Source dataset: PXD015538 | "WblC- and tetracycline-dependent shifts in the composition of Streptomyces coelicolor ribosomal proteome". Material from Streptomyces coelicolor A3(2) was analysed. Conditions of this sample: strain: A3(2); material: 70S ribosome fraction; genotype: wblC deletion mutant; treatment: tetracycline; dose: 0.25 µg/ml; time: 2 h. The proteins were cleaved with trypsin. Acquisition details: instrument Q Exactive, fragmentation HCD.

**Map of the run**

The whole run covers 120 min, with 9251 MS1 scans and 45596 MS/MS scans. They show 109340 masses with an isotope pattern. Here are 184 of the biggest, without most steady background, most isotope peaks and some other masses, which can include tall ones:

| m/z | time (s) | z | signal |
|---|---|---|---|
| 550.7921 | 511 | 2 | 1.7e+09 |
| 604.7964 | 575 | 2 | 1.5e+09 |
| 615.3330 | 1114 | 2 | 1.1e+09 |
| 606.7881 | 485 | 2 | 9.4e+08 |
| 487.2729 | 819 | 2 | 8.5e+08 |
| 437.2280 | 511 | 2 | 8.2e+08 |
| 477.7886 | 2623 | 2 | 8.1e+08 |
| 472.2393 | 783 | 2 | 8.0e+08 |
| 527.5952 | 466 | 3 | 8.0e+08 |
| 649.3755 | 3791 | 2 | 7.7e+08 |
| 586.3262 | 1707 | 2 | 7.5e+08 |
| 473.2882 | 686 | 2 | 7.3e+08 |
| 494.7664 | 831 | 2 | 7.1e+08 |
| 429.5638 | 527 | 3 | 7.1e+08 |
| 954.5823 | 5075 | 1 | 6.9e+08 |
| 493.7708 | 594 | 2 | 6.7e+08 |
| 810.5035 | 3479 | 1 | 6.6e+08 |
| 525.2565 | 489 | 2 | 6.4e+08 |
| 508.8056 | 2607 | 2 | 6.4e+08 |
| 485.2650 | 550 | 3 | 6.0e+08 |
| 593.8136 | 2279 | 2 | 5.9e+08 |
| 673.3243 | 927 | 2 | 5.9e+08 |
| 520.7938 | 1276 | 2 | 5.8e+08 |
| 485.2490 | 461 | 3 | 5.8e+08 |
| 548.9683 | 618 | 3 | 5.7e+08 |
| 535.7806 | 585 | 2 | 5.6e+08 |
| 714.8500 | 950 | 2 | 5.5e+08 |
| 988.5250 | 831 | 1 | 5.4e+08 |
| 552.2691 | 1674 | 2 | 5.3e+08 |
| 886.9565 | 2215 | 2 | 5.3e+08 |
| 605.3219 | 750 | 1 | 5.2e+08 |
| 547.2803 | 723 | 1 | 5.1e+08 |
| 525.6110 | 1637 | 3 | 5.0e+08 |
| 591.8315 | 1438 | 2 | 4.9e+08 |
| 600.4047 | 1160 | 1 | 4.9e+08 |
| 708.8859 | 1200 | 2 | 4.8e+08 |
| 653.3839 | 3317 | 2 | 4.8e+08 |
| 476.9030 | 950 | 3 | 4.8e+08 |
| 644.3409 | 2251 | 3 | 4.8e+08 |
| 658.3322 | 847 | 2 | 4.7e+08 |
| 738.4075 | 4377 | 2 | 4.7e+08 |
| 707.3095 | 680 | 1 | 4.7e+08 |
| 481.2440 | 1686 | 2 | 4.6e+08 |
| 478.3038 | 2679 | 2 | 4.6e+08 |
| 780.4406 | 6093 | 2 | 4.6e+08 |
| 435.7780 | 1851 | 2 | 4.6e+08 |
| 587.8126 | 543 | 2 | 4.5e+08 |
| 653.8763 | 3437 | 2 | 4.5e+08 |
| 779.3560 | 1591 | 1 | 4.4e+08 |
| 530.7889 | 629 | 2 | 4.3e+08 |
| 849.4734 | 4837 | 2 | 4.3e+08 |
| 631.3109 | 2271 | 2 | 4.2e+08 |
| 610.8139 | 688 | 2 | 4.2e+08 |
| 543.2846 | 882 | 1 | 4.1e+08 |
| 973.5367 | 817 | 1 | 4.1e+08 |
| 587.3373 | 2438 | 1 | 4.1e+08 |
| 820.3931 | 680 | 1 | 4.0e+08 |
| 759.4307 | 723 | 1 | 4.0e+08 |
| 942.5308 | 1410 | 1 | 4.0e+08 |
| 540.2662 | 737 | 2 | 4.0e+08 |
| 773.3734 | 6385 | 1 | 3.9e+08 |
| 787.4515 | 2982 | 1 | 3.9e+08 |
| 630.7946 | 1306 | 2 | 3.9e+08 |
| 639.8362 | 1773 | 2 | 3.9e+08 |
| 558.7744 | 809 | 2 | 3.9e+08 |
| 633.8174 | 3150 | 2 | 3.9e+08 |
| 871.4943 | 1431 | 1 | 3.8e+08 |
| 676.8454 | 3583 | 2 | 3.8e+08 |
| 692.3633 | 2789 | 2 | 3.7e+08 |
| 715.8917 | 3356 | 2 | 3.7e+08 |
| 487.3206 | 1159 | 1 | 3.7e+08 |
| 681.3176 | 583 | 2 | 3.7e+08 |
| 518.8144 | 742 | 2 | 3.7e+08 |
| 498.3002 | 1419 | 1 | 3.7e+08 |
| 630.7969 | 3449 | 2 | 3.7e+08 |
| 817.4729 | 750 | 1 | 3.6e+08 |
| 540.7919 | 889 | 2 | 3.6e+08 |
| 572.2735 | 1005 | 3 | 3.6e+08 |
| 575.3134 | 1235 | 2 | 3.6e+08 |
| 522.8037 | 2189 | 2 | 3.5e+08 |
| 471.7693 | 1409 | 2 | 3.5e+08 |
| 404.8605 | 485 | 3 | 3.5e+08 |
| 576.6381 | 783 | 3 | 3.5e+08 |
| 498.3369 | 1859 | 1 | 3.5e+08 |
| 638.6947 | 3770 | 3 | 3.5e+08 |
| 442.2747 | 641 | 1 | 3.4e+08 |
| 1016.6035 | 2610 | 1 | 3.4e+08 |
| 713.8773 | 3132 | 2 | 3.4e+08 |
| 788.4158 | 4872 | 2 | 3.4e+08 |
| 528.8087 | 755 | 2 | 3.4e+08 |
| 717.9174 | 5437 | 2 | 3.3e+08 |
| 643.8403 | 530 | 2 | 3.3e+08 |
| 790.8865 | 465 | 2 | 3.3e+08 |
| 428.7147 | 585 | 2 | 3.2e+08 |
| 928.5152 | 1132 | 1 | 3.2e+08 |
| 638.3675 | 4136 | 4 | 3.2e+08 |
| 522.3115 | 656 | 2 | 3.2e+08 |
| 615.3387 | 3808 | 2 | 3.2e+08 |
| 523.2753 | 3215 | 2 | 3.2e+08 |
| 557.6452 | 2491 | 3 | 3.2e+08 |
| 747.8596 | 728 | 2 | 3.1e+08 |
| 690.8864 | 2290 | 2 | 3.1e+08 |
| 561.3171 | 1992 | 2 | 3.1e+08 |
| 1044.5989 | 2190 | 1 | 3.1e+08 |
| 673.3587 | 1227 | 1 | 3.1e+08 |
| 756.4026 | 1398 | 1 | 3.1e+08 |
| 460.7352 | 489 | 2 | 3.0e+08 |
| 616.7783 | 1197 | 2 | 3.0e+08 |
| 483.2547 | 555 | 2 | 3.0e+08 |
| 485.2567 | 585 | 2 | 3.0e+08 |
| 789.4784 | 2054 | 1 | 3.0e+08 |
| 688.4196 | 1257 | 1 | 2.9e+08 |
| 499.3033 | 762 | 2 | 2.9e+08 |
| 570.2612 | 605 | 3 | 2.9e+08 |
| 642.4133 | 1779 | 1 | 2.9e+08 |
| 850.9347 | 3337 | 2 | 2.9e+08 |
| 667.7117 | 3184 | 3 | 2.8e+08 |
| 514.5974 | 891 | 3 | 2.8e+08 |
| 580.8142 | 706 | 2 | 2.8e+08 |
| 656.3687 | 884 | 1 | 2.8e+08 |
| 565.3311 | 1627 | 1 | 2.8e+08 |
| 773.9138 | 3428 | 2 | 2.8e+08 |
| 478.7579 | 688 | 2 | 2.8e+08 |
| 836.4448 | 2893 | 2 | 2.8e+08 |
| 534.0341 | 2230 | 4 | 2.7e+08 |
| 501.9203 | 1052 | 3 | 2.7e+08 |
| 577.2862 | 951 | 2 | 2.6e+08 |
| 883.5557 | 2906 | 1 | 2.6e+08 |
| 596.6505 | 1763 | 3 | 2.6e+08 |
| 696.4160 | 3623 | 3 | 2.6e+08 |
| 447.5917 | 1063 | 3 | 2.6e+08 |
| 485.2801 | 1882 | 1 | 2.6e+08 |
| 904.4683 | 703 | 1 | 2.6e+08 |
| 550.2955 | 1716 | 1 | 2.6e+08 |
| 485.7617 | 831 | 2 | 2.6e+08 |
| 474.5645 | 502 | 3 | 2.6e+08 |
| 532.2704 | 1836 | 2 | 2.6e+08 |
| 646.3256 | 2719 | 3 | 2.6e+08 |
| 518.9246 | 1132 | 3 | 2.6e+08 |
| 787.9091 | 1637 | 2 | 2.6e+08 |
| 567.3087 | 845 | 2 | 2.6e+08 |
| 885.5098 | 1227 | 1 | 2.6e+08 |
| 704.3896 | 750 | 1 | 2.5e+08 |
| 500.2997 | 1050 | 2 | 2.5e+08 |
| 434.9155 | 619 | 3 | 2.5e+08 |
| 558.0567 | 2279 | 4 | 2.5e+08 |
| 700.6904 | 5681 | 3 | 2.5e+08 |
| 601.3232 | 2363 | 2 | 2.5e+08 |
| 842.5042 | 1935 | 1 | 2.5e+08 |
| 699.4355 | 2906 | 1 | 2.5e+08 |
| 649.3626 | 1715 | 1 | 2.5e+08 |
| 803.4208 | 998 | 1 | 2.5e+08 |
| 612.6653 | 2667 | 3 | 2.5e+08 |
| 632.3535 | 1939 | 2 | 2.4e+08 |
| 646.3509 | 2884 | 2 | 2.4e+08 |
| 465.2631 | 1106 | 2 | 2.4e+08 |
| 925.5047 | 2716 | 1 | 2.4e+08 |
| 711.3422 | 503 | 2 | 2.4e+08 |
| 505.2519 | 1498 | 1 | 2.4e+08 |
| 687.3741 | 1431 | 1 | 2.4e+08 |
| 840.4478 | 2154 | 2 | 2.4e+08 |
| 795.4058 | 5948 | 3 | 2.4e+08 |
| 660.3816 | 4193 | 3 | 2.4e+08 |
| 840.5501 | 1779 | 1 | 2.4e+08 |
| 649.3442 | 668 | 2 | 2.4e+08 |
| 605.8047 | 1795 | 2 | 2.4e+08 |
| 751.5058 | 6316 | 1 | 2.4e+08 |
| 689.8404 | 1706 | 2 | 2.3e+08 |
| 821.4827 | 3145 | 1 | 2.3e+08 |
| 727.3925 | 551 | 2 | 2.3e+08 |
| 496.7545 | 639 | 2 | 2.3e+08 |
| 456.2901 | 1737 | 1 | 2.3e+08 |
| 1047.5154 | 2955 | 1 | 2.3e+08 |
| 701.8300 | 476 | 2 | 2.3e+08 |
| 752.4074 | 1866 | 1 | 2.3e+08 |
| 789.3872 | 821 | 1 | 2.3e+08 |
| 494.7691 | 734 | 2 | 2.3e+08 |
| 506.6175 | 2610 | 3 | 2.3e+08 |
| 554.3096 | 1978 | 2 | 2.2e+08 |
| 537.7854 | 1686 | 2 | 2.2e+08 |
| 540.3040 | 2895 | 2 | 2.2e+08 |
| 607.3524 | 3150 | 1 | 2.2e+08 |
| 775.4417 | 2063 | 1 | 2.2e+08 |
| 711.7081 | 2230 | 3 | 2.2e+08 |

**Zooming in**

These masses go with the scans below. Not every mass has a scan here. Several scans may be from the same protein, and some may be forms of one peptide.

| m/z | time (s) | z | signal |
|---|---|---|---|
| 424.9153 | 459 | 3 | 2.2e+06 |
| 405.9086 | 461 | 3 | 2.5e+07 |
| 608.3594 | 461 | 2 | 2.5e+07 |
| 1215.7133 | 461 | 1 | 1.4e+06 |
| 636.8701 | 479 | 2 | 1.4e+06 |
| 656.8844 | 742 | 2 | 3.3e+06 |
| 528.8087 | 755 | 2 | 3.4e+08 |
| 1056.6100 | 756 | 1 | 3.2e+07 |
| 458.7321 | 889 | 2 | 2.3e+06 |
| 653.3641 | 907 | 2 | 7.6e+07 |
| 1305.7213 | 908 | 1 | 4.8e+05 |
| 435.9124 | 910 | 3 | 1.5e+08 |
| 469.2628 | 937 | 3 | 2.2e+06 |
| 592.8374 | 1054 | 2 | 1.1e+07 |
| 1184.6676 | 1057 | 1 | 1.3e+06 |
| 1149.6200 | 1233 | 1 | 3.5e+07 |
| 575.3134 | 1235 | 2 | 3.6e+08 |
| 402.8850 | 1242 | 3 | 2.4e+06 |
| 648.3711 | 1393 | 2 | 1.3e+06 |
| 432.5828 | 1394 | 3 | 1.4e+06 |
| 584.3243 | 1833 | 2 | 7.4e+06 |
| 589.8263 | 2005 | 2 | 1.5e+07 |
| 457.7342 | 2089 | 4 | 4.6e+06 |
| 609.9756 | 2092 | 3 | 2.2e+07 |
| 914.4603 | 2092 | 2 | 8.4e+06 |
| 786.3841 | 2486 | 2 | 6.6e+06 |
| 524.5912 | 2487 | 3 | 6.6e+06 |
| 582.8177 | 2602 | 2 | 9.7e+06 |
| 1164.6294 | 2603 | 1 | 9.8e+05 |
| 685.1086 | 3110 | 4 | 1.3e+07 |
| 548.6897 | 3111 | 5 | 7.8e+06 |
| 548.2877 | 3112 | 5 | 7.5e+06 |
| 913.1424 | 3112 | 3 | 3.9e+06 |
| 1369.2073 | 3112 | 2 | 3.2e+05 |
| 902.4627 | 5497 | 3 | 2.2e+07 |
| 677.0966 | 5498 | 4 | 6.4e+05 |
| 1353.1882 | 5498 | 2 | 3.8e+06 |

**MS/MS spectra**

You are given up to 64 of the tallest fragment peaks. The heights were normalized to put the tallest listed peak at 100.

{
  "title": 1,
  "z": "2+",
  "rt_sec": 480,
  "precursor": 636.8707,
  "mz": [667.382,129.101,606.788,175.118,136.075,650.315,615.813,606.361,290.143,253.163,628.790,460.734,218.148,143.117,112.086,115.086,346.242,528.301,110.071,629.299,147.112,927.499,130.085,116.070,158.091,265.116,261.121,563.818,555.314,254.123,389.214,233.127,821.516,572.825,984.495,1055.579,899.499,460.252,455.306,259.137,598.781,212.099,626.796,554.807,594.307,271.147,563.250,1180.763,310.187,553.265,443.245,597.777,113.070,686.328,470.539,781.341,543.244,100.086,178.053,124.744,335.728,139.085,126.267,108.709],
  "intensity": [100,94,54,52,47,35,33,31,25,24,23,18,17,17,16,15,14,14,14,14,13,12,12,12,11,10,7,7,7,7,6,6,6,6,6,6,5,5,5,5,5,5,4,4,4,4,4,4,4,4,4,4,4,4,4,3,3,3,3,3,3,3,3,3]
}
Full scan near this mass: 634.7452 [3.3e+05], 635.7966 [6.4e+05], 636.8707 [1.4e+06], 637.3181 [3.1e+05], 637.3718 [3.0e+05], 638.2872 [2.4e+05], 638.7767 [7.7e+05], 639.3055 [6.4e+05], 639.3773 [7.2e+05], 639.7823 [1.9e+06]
Peptide: LRK(+57.02)PDPYKAK (prob. 55%); else (+57.02)-LRKPDPYKAK (prob. 10%)
These differ only in where the modification sits.
Source protein: Large ribosomal subunit protein uL6 (rplF, P46786), if the peptide is right
Fragment assignments, taking the likeliest candidate:
667.382: b5
129.101: y1-H2O
136.075: immonium Y
606.361: y5
253.163: b2-NH3
218.148: y2
112.086: immonium R-NH3
346.242: y3
528.301: b8^2
147.112: y1
927.499: b7
130.085: y1-NH3
563.818: b9^2
389.214: PYK internal
899.499: a7
460.252: PYKA internal
455.306: b3
554.807: b9-H2O^2

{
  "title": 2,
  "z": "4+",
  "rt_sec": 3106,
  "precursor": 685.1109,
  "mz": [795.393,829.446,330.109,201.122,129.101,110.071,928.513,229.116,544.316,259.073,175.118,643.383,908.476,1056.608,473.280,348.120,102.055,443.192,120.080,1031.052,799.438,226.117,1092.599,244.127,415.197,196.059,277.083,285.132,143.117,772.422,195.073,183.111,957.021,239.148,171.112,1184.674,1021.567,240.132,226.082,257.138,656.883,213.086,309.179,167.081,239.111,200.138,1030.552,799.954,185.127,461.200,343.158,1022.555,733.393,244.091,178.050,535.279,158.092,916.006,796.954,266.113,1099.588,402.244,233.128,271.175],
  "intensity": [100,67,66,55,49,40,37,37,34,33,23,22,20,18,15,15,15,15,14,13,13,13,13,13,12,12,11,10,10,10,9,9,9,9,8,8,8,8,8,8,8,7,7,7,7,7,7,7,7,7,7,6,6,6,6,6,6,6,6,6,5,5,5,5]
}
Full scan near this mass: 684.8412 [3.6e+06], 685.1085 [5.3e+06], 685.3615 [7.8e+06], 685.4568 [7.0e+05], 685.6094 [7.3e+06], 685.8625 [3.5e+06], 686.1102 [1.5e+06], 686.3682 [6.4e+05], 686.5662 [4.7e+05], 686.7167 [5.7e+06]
Peptide: VENPTHFSVEGIDKQKVGEVAANIR (prob. 99%)
Source protein: Large ribosomal subunit protein uL6 (rplF, P46786)
Fragment assignments:
829.446: y8
201.122: a2
110.071: immonium H
928.513: y9
229.116: b2
544.316: y5
175.118: y1
643.383: y6
1056.608: y10
473.280: y4
102.055: immonium E
120.080: immonium F
1031.052: y19^2+i
244.127: DK internal
285.132: HF internal
143.117: GI-CO internal
772.422: y7
957.021: y18^2
171.112: GI internal
1184.674: y11
226.082: EN-H2O internal
257.138: HF-CO internal
656.883: y12^2
239.111: TH internal
1030.552: y19^2
343.158: b3
244.091: EN internal
158.092: y1-NH3
402.244: y3
271.175: y2-NH3
Probably co-isolated: EM(+15.99)ALLPYTSTAR, charge 2, m/z 684.84; its peaks: b2 277.083, b3 348.120, b4 461.200, y5 535.279, y7 795.393, y8 908.476, y10 1092.599

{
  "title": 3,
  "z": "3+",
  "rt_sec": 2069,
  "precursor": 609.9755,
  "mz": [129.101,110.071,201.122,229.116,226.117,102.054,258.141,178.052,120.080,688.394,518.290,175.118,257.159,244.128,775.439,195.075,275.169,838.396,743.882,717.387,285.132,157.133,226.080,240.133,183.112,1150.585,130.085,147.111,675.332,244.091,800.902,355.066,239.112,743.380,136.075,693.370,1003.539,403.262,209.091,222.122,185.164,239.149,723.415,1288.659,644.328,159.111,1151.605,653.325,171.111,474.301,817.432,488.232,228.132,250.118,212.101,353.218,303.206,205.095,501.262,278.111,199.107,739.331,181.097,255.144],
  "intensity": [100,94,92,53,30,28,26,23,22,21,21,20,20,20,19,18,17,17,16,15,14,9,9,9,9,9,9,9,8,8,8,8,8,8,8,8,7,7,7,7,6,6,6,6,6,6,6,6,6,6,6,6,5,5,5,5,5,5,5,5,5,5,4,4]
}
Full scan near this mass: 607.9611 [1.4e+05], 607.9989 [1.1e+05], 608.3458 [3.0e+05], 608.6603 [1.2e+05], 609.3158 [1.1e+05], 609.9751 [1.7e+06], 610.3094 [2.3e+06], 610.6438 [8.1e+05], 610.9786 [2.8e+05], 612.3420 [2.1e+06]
Peptide: VENPTHFSVEGIDKQK (prob. 99%)
Source protein: Large ribosomal subunit protein uL6 (rplF, P46786)
Fragment assignments:
129.101: y1-H2O
110.071: immonium H
201.122: a2
229.116: b2
102.054: immonium E
258.141: y2-NH3
120.080: immonium F
688.394: y6
518.290: y4
257.159: y2-H2O
244.128: DK internal
275.169: y2
285.132: HF internal
226.080: EN-H2O internal
130.085: y1-NH3
147.111: y1
244.091: EN internal
239.112: TH internal
743.380: y13^2
1003.539: y9
403.262: y3
644.328: y11^2
171.111: GI internal
817.432: y7
212.101: NP internal
501.262: y4-NH3
199.107: PT internal
181.097: PT-H2O internal

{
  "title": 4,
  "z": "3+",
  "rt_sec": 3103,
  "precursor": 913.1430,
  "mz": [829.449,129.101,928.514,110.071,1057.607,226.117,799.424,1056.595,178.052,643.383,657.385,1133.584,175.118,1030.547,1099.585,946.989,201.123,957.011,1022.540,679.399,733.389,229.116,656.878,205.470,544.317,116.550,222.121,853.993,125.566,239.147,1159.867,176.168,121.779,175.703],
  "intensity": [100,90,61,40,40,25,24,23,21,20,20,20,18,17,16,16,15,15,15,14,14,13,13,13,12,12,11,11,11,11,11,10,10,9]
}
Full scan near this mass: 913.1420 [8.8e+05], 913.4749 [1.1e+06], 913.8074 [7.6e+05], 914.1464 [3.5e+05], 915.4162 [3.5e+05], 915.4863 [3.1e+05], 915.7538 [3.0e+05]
Same neutral mass as scan 2, at another charge and at about the same time. Recurring here: scan 2's y5, y6, y8, y9, y10, y12^2, y18^2 and y19^2.
Peptide: VENPTHFSVEGIDKQKVGEVAANIR (prob. 90%)
Source protein: Large ribosomal subunit protein uL6 (rplF, P46786)
Fragment assignments:
829.449: y8
928.514: y9
110.071: immonium H
1056.595: y10
643.383: y6
657.385: y12^2+i
175.118: y1
1030.547: y19^2
201.123: a2
957.011: y18^2
229.116: b2
656.878: y12^2
544.317: y5

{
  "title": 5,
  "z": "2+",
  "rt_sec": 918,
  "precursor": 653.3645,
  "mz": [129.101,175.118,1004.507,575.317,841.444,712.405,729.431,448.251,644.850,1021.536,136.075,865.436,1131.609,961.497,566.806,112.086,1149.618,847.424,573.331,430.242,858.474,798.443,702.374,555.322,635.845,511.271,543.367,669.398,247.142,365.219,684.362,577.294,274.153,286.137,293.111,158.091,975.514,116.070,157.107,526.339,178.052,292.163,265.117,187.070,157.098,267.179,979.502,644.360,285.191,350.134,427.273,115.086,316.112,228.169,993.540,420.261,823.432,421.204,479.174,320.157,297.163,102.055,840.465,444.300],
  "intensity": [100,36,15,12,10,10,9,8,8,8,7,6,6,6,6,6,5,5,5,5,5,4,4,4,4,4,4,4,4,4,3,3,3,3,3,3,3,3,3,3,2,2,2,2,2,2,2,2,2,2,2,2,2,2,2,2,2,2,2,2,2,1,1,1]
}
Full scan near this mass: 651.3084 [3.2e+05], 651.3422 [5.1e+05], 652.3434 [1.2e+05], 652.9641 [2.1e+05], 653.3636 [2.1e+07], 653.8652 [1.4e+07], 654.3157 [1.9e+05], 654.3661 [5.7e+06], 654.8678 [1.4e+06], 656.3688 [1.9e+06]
Peptide: GVKYEGEVIRR (prob. 99%)
Source protein: Large ribosomal subunit protein uL6 (rplF, P46786)
Fragment assignments:
129.101: a2
175.118: y1
1004.507: y8-NH3
575.317: y9^2
841.444: y7-NH3
712.405: y6-NH3
729.431: y6
448.251: b4
644.850: p-NH3^2
1021.536: y8
136.075: immonium Y
1131.609: b10
566.806: y9-NH3^2
112.086: immonium R-NH3
1149.618: y9
430.242: b4-H2O
858.474: y7
511.271: y8^2
543.367: y4
365.219: y6^2
577.294: b5
286.137: GEV internal
293.111: YE internal
158.091: y1-NH3
975.514: b9
157.107: y1-H2O
526.339: y4-NH3
292.163: KY internal
265.117: YE-CO internal
187.070: EG internal
157.098: b2
267.179: b3-H2O
644.360: p-H2O^2
285.191: b3
350.134: YEG internal
427.273: y3-NH3
316.112: EGE internal
228.169: VK internal
420.261: a4
421.204: KYE internal
479.174: YEGE internal
102.055: immonium E
840.465: y7-H2O
444.300: y3

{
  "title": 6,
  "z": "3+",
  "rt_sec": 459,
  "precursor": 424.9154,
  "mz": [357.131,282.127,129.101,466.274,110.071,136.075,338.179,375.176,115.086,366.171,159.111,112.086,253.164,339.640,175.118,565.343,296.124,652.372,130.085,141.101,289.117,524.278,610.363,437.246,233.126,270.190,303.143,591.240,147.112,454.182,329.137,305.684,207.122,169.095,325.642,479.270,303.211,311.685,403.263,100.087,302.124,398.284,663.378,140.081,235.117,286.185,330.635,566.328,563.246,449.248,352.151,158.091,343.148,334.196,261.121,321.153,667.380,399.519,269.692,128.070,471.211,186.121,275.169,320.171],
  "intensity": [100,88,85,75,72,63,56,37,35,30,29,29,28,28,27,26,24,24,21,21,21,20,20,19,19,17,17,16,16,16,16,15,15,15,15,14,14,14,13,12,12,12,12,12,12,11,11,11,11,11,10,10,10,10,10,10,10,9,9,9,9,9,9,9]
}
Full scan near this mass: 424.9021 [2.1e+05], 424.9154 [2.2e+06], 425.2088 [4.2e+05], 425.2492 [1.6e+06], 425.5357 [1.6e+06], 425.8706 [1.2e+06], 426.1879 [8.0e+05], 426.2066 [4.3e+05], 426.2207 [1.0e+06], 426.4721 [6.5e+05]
Peptide: LRKPDPYK(+57.02)AK (prob. 55%)
Source protein: Large ribosomal subunit protein uL6 (rplF, P46786), if the peptide is right
Fragment assignments:
129.101: y1-H2O
136.075: immonium Y
112.086: immonium R-NH3
253.164: b2-NH3
130.085: y1-NH3
610.363: b5
270.190: b2
147.112: y1
305.684: b5^2
403.263: y3
398.284: b3
663.378: y5
566.328: y4

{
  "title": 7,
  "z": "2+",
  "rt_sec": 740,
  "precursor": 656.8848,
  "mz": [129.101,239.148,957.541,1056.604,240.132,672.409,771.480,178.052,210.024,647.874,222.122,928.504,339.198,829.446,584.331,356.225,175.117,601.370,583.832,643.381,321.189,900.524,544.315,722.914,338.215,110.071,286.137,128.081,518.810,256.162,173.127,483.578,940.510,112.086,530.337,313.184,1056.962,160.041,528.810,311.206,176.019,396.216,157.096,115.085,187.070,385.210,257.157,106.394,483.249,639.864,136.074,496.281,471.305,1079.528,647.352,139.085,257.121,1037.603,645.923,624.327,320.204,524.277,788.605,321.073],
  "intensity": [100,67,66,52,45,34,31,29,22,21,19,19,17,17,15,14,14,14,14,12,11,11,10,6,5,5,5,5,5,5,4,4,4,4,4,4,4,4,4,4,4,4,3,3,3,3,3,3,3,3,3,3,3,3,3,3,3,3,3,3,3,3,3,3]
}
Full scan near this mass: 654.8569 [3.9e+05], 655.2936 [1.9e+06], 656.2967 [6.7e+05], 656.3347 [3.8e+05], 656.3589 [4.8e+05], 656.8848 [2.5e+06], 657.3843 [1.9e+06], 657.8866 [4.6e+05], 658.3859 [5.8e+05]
Peptide: QKVGEVAANIRK (prob. 99%)
Source protein: Large ribosomal subunit protein uL6 (rplF, P46786)
Fragment assignments:
129.101: y1-H2O
239.148: b2-H2O
957.541: y9
1056.604: y10
240.132: b2-NH3
672.409: y6
771.480: y7
647.874: p-H2O^2
339.198: b3-NH3
584.331: y11-NH3^2
356.225: b3
601.370: y5
583.832: b11^2
321.189: b6^2
900.524: y8
338.215: b3-H2O
286.137: VGE internal
940.510: y9-NH3
112.086: immonium R-NH3
530.337: y4
528.810: y10^2
396.216: b4-NH3
157.096: VG internal
187.070: GE internal
257.157: b2
257.121: AAN internal
624.327: b6-NH3
524.277: b5-H2O

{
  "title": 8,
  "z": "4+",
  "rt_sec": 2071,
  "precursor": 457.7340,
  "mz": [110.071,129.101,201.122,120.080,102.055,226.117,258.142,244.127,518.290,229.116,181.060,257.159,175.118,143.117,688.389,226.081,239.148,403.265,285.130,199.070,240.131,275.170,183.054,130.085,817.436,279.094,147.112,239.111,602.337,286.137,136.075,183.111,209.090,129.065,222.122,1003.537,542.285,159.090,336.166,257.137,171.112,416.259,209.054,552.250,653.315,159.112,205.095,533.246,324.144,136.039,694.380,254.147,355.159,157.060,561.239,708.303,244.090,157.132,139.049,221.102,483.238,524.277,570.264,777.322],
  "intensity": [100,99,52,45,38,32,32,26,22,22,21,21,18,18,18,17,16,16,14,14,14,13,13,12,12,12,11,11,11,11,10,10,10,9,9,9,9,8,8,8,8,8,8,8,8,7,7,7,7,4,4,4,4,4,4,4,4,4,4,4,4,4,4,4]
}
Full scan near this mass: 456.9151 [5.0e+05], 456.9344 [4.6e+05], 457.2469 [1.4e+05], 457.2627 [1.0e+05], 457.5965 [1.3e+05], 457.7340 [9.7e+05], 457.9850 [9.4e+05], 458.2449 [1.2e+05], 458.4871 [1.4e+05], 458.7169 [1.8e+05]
Same neutral mass as scan 3, in a different charge state and at about the same time. Recurring here: scan 3's b2, y1, y2, y3, y4, y6, y7 and y9.
Peptide: VENPTHFSVEGIDKQK (prob. 99%)
Source protein: Large ribosomal subunit protein uL6 (rplF, P46786)
Fragment assignments:
110.071: immonium H
129.101: y1-H2O
201.122: a2
120.080: immonium F
102.055: immonium E
258.142: y2-NH3
518.290: y4
229.116: b2
257.159: y2-H2O
688.389: y6
403.265: y3
275.170: y2
130.085: y1-NH3
817.436: y7
147.112: y1
286.137: VEG internal
1003.537: y9
336.166: PTH internal
570.264: PTHFS internal

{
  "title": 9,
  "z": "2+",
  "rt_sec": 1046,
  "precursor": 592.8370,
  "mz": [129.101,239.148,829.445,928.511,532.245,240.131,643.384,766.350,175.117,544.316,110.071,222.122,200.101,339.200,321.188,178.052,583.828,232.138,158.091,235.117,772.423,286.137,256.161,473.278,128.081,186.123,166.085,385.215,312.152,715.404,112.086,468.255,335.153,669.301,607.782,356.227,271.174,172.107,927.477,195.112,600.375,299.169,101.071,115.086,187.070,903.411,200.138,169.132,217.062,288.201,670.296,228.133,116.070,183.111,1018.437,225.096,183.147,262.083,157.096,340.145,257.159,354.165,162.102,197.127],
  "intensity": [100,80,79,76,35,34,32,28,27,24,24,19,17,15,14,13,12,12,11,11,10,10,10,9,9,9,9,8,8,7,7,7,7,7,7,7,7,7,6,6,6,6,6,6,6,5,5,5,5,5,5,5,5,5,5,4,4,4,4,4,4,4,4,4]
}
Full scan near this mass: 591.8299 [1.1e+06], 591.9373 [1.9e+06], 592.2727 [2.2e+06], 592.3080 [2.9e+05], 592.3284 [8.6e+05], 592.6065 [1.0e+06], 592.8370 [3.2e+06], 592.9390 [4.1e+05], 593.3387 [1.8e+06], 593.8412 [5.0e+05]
Compared with scan 7, this peptide measures about 128.10 Da lighter. The peaks in common include scan 7's b2 and b3. Shifted by that mass: that scan's y5 to 473.278 (y4 here), y6 to 544.316 (y5 here), y7 to 643.384 (y6 here), y8 to 772.423 (y7 here), y9 to 829.445 (y8 here).
Peptide: QKVGEVAANIR (prob. 99%)
Source protein: Large ribosomal subunit protein uL6 (rplF, P46786)
Fragment assignments:
129.101: VG-CO internal
239.148: b2-H2O
829.445: y8
928.511: y9
240.131: b2-NH3
643.384: y6
175.117: y1
544.316: y5
339.200: b3-NH3
583.828: p-H2O^2
158.091: y1-NH3
772.423: y7
286.137: VGE internal
473.278: y4
385.215: y3-NH3
112.086: immonium R-NH3
356.227: b3
271.174: y2-NH3
299.169: ANI internal
101.071: a1
187.070: GE internal
200.138: NI-CO internal
288.201: y2
228.133: NI internal
157.096: VG internal
257.159: b2

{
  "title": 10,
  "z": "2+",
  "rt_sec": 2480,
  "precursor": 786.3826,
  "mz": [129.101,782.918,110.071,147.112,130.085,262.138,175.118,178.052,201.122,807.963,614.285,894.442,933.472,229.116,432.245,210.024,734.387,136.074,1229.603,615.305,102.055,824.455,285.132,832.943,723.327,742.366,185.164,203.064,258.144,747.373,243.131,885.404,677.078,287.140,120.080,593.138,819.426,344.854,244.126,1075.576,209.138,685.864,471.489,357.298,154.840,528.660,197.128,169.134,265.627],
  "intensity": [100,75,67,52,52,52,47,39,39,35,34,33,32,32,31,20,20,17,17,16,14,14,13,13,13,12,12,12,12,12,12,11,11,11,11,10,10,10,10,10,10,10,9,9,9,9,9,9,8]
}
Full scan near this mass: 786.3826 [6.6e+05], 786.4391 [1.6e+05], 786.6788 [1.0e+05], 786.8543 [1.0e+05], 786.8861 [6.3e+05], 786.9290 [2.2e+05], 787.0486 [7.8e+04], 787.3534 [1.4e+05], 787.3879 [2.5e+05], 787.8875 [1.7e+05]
Relative to scan 3, this peptide measures about 256.15 Da lighter. Shared peaks include scan 3's b2 and y1. Moved by the same mass, divided by the ion's charge: scan 3's y4 to 262.138 (y2 here), y6 to 432.245 (y4 here), y9 to 747.373 (y7 here), y13^2 to 615.305 (y11^2 here).
Peptide: VENPTHFSVEGIDK (prob. 90%)
Source protein: Large ribosomal subunit protein uL6 (rplF, P46786)
Fragment assignments:
129.101: y1-H2O
110.071: immonium H
147.112: y1
130.085: y1-NH3
262.138: y2
201.122: a2
894.442: y8
229.116: b2
432.245: y4
1229.603: y11
615.305: y11^2
102.055: immonium E
747.373: y7
120.080: immonium F
244.126: y2-H2O

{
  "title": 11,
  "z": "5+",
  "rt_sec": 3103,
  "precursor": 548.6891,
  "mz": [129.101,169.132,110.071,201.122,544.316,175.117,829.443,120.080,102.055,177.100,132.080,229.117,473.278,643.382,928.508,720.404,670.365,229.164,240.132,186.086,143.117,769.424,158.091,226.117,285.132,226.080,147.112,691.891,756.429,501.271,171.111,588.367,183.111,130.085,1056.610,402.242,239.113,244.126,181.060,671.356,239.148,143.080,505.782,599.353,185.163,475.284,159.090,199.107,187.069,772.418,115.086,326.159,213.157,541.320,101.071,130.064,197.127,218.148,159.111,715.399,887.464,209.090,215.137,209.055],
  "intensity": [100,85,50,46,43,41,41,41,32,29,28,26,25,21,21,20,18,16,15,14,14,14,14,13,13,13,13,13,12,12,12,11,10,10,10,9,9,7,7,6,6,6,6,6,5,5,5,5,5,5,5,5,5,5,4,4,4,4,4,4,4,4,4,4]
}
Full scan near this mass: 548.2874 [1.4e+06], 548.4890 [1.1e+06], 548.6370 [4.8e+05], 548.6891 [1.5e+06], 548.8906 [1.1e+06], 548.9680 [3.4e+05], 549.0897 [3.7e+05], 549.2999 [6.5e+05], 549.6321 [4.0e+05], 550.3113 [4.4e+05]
Peptide: VENPTHFSVEGIDKQKVGEVAANIR with an M+2 precursor (prob. 85%)
Source protein: Large ribosomal subunit protein uL6 (rplF, P46786)
Fragment assignments:
110.071: immonium H
201.122: a2
544.316: y5
175.117: y1
829.443: y8
120.080: immonium F
102.055: immonium E
229.117: b2
473.278: y4
643.382: y6
928.508: y9
158.091: y1-NH3
1056.610: y10
402.242: y3
772.418: y7
101.071: immonium Q

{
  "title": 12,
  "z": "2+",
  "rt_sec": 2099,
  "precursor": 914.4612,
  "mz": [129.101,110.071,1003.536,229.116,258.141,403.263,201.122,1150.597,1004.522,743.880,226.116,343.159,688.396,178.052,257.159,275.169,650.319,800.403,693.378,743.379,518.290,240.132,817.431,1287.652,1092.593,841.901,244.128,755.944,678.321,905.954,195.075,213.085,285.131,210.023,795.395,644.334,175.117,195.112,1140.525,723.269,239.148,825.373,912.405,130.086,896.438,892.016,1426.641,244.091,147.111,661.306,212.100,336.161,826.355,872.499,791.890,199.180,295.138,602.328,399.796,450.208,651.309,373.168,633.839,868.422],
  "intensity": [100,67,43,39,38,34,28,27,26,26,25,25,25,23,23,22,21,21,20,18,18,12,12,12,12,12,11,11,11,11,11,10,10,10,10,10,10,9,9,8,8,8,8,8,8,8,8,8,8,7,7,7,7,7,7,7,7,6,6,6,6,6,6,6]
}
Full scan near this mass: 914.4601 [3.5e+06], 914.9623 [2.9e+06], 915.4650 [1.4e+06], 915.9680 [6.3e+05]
The same neutral mass as scan 8, in a different charge state and at about the same time. Recurring here: that scan's b2, y1, y2, y3, y4, y6, y7 and y9.
Peptide: VENPTHFSVEGIDKQK (prob. 99%)
Source protein: Large ribosomal subunit protein uL6 (rplF, P46786)
Fragment assignments:
129.101: y1-H2O
110.071: immonium H
1003.536: y9
229.116: b2
258.141: y2-NH3
403.263: y3
201.122: a2
1150.597: y10
743.880: y13^2+i
343.159: b3
688.396: y6
257.159: y2-H2O
275.169: y2
650.319: a6
800.403: y14^2
743.379: y13^2
518.290: y4
817.431: y7
1287.652: y11
244.128: DK internal
678.321: b6
905.954: p-NH3^2
285.131: HF internal
644.334: y11^2
1140.525: b10
825.373: b7
912.405: b8
130.086: y1-NH3
244.091: EN internal
147.111: y1
212.100: NP internal
336.161: PTH internal
791.890: y14-NH3^2
450.208: NPTH internal
373.168: SVEG internal

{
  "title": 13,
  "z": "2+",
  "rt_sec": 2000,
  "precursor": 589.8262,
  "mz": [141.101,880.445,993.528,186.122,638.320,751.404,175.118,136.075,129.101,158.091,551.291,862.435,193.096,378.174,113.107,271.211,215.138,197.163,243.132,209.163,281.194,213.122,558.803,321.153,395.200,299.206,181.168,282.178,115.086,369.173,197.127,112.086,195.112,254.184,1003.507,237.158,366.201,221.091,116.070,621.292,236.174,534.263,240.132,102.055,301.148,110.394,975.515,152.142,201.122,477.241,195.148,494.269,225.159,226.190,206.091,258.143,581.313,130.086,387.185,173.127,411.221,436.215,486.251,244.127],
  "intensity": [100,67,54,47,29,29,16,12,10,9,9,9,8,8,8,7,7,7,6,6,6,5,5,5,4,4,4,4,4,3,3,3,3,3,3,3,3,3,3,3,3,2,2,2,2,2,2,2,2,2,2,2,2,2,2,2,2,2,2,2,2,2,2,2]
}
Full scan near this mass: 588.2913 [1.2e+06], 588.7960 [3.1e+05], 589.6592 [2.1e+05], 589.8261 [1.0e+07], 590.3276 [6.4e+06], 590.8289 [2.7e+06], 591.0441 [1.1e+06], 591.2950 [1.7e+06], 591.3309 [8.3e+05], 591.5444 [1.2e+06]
Peptide: (+57.02)-KLEISGVGYR (prob. 70%); else K(+57.02)LEISGVGYR (prob. 20%)
These differ only in where the modification sits.
Source protein: Large ribosomal subunit protein uL6 (rplF, P46786)
Fragment assignments, taking the likeliest candidate:
880.445: y8
993.528: y9
186.122: b1
638.320: y6
751.404: y7
175.118: y1
136.075: immonium Y
158.091: y1-NH3
551.291: y5
862.435: y8-H2O
193.096: GY-CO internal
378.174: y3-NH3
271.211: a2
215.138: LE-CO internal
243.132: LE internal
281.194: b2-H2O
321.153: y2-NH3
395.200: y3
299.206: b2
282.178: b2-NH3
112.086: immonium R-NH3
221.091: GY internal
621.292: y6-NH3
534.263: y5-NH3
240.132: ISG-H2O internal
102.055: immonium E
301.148: SGVG internal
975.515: y9-H2O
201.122: IS internal
477.241: y4-NH3
494.269: y4
258.143: ISG internal
581.313: p-NH3^2
387.185: EISG internal
173.127: IS-CO internal
411.221: b3-NH3
244.127: SGV internal

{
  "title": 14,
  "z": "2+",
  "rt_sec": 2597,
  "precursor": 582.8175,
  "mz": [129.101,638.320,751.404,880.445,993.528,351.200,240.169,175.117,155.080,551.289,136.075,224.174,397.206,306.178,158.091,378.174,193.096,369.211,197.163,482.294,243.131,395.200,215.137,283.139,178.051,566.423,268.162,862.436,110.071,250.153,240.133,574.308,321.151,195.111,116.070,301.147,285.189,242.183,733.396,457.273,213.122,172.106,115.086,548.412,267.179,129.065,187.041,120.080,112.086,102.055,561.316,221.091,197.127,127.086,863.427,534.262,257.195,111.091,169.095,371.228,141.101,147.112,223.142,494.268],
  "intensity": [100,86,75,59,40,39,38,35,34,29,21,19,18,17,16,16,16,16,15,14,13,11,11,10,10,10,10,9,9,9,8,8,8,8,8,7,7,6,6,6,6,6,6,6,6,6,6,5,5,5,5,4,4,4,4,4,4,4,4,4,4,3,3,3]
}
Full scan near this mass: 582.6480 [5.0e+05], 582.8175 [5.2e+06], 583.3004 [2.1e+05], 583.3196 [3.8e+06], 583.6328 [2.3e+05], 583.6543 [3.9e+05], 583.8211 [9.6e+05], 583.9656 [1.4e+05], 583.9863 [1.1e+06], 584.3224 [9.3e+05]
Peptide: (+43.01)-KLEISGVGYR (prob. 90%)
Source protein: Large ribosomal subunit protein uL6 (rplF, P46786)
Fragment assignments:
638.320: y6
751.404: y7
880.445: y8
993.528: y9
175.117: y1
551.289: y5
136.075: immonium Y
397.206: b3-NH3
158.091: y1-NH3
378.174: y3-NH3
193.096: GY-CO internal
243.131: LE internal
395.200: y3
215.137: LE-CO internal
268.162: b2-NH3
862.436: y8-H2O
574.308: p-NH3^2
321.151: y2-NH3
301.147: SGVG internal
285.189: b2
733.396: y7-H2O
172.106: b1
267.179: b2-H2O
112.086: immonium R-NH3
102.055: immonium E
221.091: GY internal
534.262: y5-NH3
257.195: a2
494.268: y4

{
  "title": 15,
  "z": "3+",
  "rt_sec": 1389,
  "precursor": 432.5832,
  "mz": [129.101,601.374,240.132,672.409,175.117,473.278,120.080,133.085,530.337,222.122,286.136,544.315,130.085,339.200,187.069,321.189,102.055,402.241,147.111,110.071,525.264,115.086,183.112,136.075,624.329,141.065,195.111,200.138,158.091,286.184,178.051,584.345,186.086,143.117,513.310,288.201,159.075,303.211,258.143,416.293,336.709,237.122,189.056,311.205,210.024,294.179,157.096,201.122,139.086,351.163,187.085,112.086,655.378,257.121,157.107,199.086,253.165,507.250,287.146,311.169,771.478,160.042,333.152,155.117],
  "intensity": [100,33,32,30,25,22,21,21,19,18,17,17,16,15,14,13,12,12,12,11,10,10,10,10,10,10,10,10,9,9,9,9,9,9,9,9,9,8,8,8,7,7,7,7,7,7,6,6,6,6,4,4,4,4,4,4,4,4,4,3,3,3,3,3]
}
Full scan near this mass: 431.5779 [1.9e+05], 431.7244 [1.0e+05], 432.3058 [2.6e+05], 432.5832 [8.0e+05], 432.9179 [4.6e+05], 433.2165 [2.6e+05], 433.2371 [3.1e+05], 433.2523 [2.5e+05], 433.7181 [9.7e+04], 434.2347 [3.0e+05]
Relative to scan 7, the neutral mass is about 17.03 Da lighter. Recurring here: scan 7's y4, y5, y6 and y7. Moved by the same mass: that scan's b2 to 240.132, b3 to 339.200.
Peptide: (-17.03)-QKVGEVAANIRK (prob. 99%)
Source protein: Large ribosomal subunit protein uL6 (rplF, P46786)
Fragment assignments:
129.101: y1-H2O
601.374: y5
240.132: b2
672.409: y6
530.337: y4
222.122: b2-H2O
286.136: VGE internal
130.085: y1-NH3
339.200: b3
321.189: b3-H2O
102.055: immonium E
147.111: y1
525.264: b5
624.329: b6
200.138: y3-NH3^2
286.184: y2-NH3
584.345: y5-NH3
513.310: y4-NH3
303.211: y2
416.293: y3
336.709: y6^2
311.205: a3
112.086: immonium R-NH3
655.378: y6-NH3
257.121: AAN internal
507.250: b5-H2O
771.478: y7

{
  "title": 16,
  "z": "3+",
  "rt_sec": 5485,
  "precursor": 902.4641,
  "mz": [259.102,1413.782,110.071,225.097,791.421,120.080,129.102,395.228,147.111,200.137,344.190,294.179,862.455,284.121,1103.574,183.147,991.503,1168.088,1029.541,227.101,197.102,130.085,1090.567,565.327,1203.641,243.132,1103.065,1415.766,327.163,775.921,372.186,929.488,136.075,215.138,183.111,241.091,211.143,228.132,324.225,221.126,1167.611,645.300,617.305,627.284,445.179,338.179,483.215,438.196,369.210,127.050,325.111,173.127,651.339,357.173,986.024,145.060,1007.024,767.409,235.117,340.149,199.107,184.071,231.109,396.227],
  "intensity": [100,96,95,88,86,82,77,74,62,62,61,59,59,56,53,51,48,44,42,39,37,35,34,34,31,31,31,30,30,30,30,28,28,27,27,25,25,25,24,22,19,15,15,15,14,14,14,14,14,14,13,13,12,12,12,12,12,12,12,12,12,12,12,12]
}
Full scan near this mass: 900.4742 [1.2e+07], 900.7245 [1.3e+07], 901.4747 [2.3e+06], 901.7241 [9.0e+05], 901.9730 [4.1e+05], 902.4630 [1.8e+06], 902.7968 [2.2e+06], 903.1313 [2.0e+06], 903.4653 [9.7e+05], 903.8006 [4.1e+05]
Peptide: GSNLEFSLGYSHPILVEAPEGITFK (prob. 99%)
Source protein: Large ribosomal subunit protein uL6 (rplF, P46786)
Fragment assignments:
259.102: b3
1413.782: y13
110.071: immonium H
225.097: SH internal
791.421: y7
120.080: immonium F
129.102: y1-H2O
395.228: y3
147.111: y1
200.137: NL-CO internal
344.190: a4
294.179: y2
862.455: y8
284.121: PEG internal
1103.574: y20^2+i
183.147: PI-CO internal
991.503: y9
1029.541: y19^2
227.101: PE internal
197.102: SH-CO internal
130.085: y1-NH3
1090.567: y10
565.327: y5
1203.641: y11
243.132: LE internal
1103.065: y20^2
775.921: y14^2
372.186: b4
929.488: y17^2
136.075: immonium Y
215.138: IT internal
241.091: b3-H2O
211.143: PI internal
228.132: NL internal
324.225: PIL internal
1167.611: y21^2
445.179: GYSH internal
483.215: b5-H2O
127.050: b2-H2O
357.173: NLE internal
986.024: y18^2
145.060: b2
767.409: y14-NH3^2
235.117: HP internal
199.107: PE-CO internal
231.109: a3

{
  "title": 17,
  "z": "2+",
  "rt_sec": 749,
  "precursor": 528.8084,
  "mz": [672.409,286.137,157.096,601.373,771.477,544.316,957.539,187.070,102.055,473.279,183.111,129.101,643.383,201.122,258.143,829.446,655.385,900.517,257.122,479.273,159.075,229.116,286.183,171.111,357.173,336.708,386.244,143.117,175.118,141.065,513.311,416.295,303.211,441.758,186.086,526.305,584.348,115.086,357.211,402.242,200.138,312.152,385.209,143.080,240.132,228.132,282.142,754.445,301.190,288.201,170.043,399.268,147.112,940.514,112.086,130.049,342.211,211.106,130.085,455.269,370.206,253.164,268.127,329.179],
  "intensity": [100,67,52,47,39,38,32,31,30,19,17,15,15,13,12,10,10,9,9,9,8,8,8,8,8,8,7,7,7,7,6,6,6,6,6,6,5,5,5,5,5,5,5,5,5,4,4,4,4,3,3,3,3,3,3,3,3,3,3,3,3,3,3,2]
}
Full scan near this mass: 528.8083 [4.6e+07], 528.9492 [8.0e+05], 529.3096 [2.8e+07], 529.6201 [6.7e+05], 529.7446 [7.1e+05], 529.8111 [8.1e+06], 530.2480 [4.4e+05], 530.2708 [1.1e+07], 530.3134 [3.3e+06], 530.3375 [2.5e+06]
Relative to scan 7, the neutral mass is about 256.15 Da lighter. Shared peaks include scan 7's y5, y6, y7, y8 and y9.
Peptide: VGEVAANIRK (prob. 99%)
Source protein: Large ribosomal subunit protein uL6 (rplF, P46786)
Fragment assignments:
672.409: y6
286.137: b3
157.096: b2
601.373: y5
771.477: y7
957.539: y9
187.070: GE internal
102.055: immonium E
129.101: a2
201.122: EV-CO internal
258.143: a3
655.385: y6-NH3
900.517: y8
257.122: AAN internal
479.273: y9^2
159.075: GE-CO internal
229.116: EV internal
286.183: y2-NH3
171.111: VA internal
357.173: GEVA internal
336.708: y6^2
386.244: y7^2
143.117: VA-CO internal
513.311: y4-NH3
416.295: y3
303.211: y2
441.758: y8-H2O^2
186.086: AN internal
584.348: y5-NH3
115.086: AA-CO internal
357.211: a4
200.138: NI-CO internal
385.209: b4
143.080: AA internal
228.132: NI internal
754.445: y7-NH3
301.190: y5^2
399.268: y3-NH3
147.112: y1
940.514: y9-NH3
112.086: immonium R-NH3
211.106: EV-H2O internal
130.085: y1-NH3
455.269: ANIR internal
370.206: AANI internal
268.127: b3-H2O

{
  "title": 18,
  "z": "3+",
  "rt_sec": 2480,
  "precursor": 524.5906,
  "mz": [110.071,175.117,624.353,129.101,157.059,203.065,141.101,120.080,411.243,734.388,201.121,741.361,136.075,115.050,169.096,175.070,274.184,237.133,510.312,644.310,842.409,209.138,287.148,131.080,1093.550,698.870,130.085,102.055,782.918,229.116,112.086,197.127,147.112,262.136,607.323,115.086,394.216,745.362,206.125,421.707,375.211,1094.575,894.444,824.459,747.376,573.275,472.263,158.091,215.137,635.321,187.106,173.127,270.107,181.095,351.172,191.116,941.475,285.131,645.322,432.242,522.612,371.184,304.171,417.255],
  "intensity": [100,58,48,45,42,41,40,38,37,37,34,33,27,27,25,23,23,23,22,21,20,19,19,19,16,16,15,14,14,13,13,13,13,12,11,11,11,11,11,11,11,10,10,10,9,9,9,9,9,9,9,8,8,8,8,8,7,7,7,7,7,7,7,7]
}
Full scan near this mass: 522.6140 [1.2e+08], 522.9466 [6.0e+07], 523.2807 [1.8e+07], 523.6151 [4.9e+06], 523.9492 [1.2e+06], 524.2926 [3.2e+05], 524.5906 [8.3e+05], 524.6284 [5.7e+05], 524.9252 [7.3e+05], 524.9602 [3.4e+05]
Same neutral mass as scan 10, at another charge and at about the same time. Shared peaks include scan 10's b2, y1, y2, y4, y7 and y8.
Peptide: VENPTHFSVEGIDK (prob. 90%)
Source protein: Large ribosomal subunit protein uL6 (rplF, P46786)
Fragment assignments:
110.071: immonium H
129.101: y1-H2O
120.080: immonium F
201.121: a2
130.085: y1-NH3
102.055: immonium E
229.116: b2
147.112: y1
262.136: y2
894.444: y8
747.376: y7
432.242: y4

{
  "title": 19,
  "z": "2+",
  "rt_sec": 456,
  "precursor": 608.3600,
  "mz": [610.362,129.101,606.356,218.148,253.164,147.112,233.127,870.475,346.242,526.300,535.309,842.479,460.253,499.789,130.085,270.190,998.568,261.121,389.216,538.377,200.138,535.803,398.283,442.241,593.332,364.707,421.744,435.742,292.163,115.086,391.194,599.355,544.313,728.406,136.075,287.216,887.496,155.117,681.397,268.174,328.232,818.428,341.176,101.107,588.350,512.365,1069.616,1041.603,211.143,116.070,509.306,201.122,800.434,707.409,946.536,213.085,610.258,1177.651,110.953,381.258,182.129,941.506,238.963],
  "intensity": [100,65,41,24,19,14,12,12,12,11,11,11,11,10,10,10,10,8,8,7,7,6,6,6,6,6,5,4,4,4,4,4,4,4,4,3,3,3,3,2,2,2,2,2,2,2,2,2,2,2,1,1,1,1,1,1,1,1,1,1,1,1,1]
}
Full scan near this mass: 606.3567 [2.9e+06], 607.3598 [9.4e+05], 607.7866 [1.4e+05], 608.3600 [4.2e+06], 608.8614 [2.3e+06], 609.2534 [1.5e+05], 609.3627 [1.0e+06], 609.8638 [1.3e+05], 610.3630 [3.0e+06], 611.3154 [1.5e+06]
Peptide: LRKPDPYKAK (prob. 99%)
Source protein: Large ribosomal subunit protein uL6 (rplF, P46786)
Fragment assignments:
610.362: b5
129.101: y1-H2O
606.356: y5
218.148: y2
253.164: b2-NH3
147.112: y1
233.127: PY-CO internal
870.475: b7
346.242: y3
526.300: b9-H2O^2
535.309: b9^2
842.479: a7
460.253: PYKA internal
499.789: b8^2
130.085: y1-NH3
270.190: b2
998.568: b8
261.121: PY internal
389.216: PYK internal
200.138: y2-H2O
398.283: b3
593.332: b5-NH3
435.742: b7^2
292.163: YK internal
599.355: p-H2O^2
136.075: immonium Y
328.232: y3-H2O
818.428: y7
341.176: KPD internal
101.107: immonium K
1069.616: b9
509.306: y4
201.122: y2-NH3
800.434: y7-H2O
707.409: b6
946.536: y8
213.085: PD internal
381.258: b3-NH3

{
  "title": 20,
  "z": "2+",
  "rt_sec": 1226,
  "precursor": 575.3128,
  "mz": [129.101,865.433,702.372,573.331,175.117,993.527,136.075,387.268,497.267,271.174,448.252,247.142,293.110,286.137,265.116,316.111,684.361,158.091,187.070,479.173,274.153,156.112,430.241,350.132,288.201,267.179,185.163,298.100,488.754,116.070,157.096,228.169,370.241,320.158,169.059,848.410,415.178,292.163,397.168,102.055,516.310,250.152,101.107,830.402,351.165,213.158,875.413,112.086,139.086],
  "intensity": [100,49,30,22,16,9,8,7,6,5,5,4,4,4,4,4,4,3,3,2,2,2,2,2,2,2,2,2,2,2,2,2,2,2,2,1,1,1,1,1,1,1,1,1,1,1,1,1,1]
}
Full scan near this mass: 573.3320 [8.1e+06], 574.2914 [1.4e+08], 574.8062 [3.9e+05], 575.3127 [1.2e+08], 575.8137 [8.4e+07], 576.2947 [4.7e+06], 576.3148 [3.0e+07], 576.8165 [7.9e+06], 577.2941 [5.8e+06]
Relative to scan 5, this peptide measures about 156.10 Da lighter. Recurring here: scan 5's b2, b4 and y1. Moved by the same mass: that scan's y3 to 288.201 (y2 here), y4 to 387.268 (y3 here), y6 to 573.331 (y5 here), y7 to 702.372 (y6 here), y8 to 865.433 (y7 here).
Peptide: GVKYEGEVIR (prob. 99%)
Source protein: Large ribosomal subunit protein uL6 (rplF, P46786)
Fragment assignments:
129.101: a2
865.433: y7
702.372: y6
573.331: y5
175.117: y1
993.527: y8
136.075: immonium Y
387.268: y3
497.267: y8^2
271.174: y2-NH3
448.252: b4
293.110: YE internal
286.137: GEV internal
265.116: YE-CO internal
316.111: EGE internal
684.361: y6-H2O
158.091: y1-NH3
187.070: EG internal
479.173: YEGE internal
430.241: b4-H2O
350.132: YEG internal
288.201: y2
267.179: b3-H2O
185.163: VI-CO internal
298.100: EGE-H2O internal
488.754: y8-NH3^2
157.096: b2
228.169: VK internal
370.241: y3-NH3
169.059: EG-H2O internal
848.410: y7-NH3
415.178: EGEV internal
292.163: KY internal
102.055: immonium E
516.310: y4
101.107: immonium K
213.158: VI internal
112.086: immonium R-NH3
139.086: b2-H2O

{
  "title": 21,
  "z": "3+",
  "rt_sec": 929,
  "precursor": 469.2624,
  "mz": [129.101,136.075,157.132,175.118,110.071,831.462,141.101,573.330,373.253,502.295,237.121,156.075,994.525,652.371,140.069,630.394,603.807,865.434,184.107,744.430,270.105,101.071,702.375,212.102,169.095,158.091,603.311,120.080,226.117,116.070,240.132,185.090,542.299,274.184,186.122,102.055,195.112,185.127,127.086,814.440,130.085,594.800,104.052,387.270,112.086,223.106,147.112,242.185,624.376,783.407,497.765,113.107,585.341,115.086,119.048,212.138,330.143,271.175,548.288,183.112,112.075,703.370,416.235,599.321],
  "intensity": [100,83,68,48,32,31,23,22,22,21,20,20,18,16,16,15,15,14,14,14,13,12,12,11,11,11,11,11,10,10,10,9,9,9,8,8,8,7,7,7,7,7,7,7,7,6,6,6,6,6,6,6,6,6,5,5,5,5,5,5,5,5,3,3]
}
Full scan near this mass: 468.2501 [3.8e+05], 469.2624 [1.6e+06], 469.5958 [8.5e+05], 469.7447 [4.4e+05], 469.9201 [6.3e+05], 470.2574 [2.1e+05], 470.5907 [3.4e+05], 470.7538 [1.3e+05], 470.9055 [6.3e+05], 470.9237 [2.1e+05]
Peptide: AKGVK(+57.02)YEGEVIR (prob. 15%); else (+57.02)-AKGVKYEGEVIR (prob. 10%); else AK(+57.02)GVKYEGEVIR (prob. 5%)
These differ only in where the modification sits.
Source protein: Large ribosomal subunit protein uL6 (rplF, P46786), if the peptide is right
Fragment assignments, taking the likeliest candidate:
136.075: immonium Y
175.118: y1
573.330: y5
865.434: y7
702.375: y6
158.091: y1-NH3
120.080: b3-H2O^2
240.132: b3-NH3
102.055: immonium E
387.270: y3
112.086: immonium R-NH3
271.175: b5^2
183.112: b2-NH3

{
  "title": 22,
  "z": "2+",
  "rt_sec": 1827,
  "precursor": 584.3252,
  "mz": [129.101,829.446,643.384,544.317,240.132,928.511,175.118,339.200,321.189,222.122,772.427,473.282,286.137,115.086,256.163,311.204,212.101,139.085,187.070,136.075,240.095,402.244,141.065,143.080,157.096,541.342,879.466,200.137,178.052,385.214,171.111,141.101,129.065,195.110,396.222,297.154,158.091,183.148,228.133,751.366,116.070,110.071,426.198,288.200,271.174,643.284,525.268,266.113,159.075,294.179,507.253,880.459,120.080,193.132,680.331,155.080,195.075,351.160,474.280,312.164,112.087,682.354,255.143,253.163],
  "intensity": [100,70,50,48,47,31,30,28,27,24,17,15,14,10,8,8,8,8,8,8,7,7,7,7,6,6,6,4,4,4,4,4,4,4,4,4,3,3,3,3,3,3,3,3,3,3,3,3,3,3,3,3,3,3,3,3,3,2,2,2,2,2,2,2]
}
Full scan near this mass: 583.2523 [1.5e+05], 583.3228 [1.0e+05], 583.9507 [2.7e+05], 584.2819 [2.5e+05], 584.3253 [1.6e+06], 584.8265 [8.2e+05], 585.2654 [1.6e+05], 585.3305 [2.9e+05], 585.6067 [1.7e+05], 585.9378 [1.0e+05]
Relative to scan 9, the neutral mass is about 17.02 Da lighter. Shared peaks include that scan's y1, y2, y4, y5, y6, y7, y8 and y9. Shifted by that mass: scan 9's b2 to 240.132, b3 to 339.200.
Peptide: (-17.03)-QKVGEVAANIR (prob. 99%)
Source protein: Large ribosomal subunit protein uL6 (rplF, P46786)
Fragment assignments:
129.101: VG-CO internal
829.446: y8
643.384: y6
544.317: y5
240.132: b2
928.511: y9
175.118: y1
339.200: b3
321.189: b3-H2O
222.122: b2-H2O
772.427: y7
473.282: y4
286.137: VGE internal
115.086: AA-CO internal
311.204: a3
187.070: GE internal
402.244: y3
143.080: AA internal
157.096: VG internal
200.137: NI-CO internal
385.214: y3-NH3
171.111: VA internal
396.222: b4
158.091: y1-NH3
228.133: NI internal
288.200: y2
271.174: y2-NH3
525.268: b5
159.075: GE-CO internal
507.253: b5-H2O
880.459: b9
112.087: immonium R-NH3

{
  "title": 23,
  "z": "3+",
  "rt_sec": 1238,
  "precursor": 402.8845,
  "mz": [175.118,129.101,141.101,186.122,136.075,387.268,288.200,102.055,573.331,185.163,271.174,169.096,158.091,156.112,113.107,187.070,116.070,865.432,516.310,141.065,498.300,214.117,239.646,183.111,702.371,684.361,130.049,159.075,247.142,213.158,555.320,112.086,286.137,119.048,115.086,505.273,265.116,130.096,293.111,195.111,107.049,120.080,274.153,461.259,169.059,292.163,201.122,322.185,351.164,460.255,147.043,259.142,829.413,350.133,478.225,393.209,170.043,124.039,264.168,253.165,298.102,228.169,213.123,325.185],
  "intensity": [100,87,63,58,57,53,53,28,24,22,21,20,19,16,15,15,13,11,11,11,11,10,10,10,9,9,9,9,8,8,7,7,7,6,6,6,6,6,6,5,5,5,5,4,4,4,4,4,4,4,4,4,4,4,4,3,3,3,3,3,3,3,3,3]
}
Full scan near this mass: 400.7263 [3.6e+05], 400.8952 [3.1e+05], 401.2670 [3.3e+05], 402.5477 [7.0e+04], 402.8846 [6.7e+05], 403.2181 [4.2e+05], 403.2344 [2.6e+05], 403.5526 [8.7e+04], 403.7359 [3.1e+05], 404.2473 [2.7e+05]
Against scan 20, this peptide measures about 57.02 Da heavier. Recurring here: scan 20's y1, y2, y3, y4, y5, y6 and y7. Moved by the same mass: scan 20's b2 to 214.117, b4 to 505.273.
Peptide: (+57.02)-GVKYEGEVIR (prob. 70%)
Source protein: Large ribosomal subunit protein uL6 (rplF, P46786), if the peptide is right
Fragment assignments:
175.118: y1
186.122: a2
136.075: immonium Y
387.268: y3
288.200: y2
102.055: immonium E
573.331: y5
185.163: VI-CO internal
271.174: y2-NH3
158.091: y1-NH3
187.070: EG internal
865.432: y7
516.310: y4
498.300: y4-H2O
214.117: b2
702.371: y6
684.361: y6-H2O
159.075: EG-CO internal
213.158: VI internal
555.320: y5-H2O
112.086: immonium R-NH3
286.137: GEV internal
505.273: b4
265.116: YE-CO internal
293.111: YE internal
169.059: EG-H2O internal
292.163: KY internal
350.133: YEG internal
478.225: KYEG internal
264.168: KY-CO internal
228.169: VK internal
325.185: b3-NH3

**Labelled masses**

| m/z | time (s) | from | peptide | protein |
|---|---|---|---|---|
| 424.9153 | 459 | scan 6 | LRKPDPYK(+57.02)AK (uncertain) | rplF, if the peptide is right |
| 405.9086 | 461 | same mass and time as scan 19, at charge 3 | LRKPDPYKAK | rplF |
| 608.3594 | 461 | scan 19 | LRKPDPYKAK | rplF |
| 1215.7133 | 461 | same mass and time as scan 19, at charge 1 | LRKPDPYKAK | rplF |
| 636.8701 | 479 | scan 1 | LRK(+57.02)PDPYKAK (uncertain) | rplF, if the peptide is right |
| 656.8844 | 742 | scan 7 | QKVGEVAANIRK | rplF |
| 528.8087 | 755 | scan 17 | VGEVAANIRK | rplF |
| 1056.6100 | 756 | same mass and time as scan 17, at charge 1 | VGEVAANIRK | rplF |
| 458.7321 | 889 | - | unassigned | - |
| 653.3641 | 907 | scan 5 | GVKYEGEVIRR | rplF |
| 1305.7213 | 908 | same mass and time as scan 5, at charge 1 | GVKYEGEVIRR | rplF |
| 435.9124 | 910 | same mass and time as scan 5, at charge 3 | GVKYEGEVIRR | rplF |
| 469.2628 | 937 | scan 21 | AKGVK(+57.02)YEGEVIR (only a guess) | rplF, if the peptide is right |
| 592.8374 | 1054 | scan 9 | QKVGEVAANIR | rplF |
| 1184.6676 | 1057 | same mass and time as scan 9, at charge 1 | QKVGEVAANIR | rplF |
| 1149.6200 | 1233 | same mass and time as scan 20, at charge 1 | GVKYEGEVIR | rplF |
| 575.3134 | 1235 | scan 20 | GVKYEGEVIR | rplF |
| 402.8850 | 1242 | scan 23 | (+57.02)-GVKYEGEVIR (uncertain) | rplF, if the peptide is right |
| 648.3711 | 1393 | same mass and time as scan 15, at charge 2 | (-17.03)-QKVGEVAANIRK | rplF |
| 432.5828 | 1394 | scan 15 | (-17.03)-QKVGEVAANIRK | rplF |
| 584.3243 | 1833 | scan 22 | (-17.03)-QKVGEVAANIR | rplF |
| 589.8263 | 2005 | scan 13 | (+57.02)-KLEISGVGYR (site uncertain) | rplF |
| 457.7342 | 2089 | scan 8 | VENPTHFSVEGIDKQK | rplF |
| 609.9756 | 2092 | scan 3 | VENPTHFSVEGIDKQK | rplF |
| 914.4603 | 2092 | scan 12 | VENPTHFSVEGIDKQK | rplF |
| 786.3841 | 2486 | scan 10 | VENPTHFSVEGIDK | rplF |
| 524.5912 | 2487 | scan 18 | VENPTHFSVEGIDK | rplF |
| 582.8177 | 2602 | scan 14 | (+43.01)-KLEISGVGYR | rplF |
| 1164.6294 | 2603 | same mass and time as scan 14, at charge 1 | (+43.01)-KLEISGVGYR | rplF |
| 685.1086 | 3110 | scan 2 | VENPTHFSVEGIDKQKVGEVAANIR | rplF |
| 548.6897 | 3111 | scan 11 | VENPTHFSVEGIDKQKVGEVAANIR with an M+2 precursor | rplF |
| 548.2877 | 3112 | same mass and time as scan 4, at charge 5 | VENPTHFSVEGIDKQKVGEVAANIR | rplF |
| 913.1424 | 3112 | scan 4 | VENPTHFSVEGIDKQKVGEVAANIR | rplF |
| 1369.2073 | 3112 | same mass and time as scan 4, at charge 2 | VENPTHFSVEGIDKQKVGEVAANIR | rplF |
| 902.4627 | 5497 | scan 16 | GSNLEFSLGYSHPILVEAPEGITFK | rplF |
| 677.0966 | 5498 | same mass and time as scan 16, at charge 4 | GSNLEFSLGYSHPILVEAPEGITFK | rplF |
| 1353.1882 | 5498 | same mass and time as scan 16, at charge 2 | GSNLEFSLGYSHPILVEAPEGITFK | rplF |

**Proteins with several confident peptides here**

- Scans 2, 3, 4, 5, 7, 8, 9, 10, 11, 12, 13, 14, 15, 16, 17, 18, 19, 20 and 22: 11 peptides of Large ribosomal subunit protein uL6 (rplF, P46786). These scans cover residues 87-96 and 101-172 of its 179 residues. Scans 1, 6, 21 and 23 may belong here too.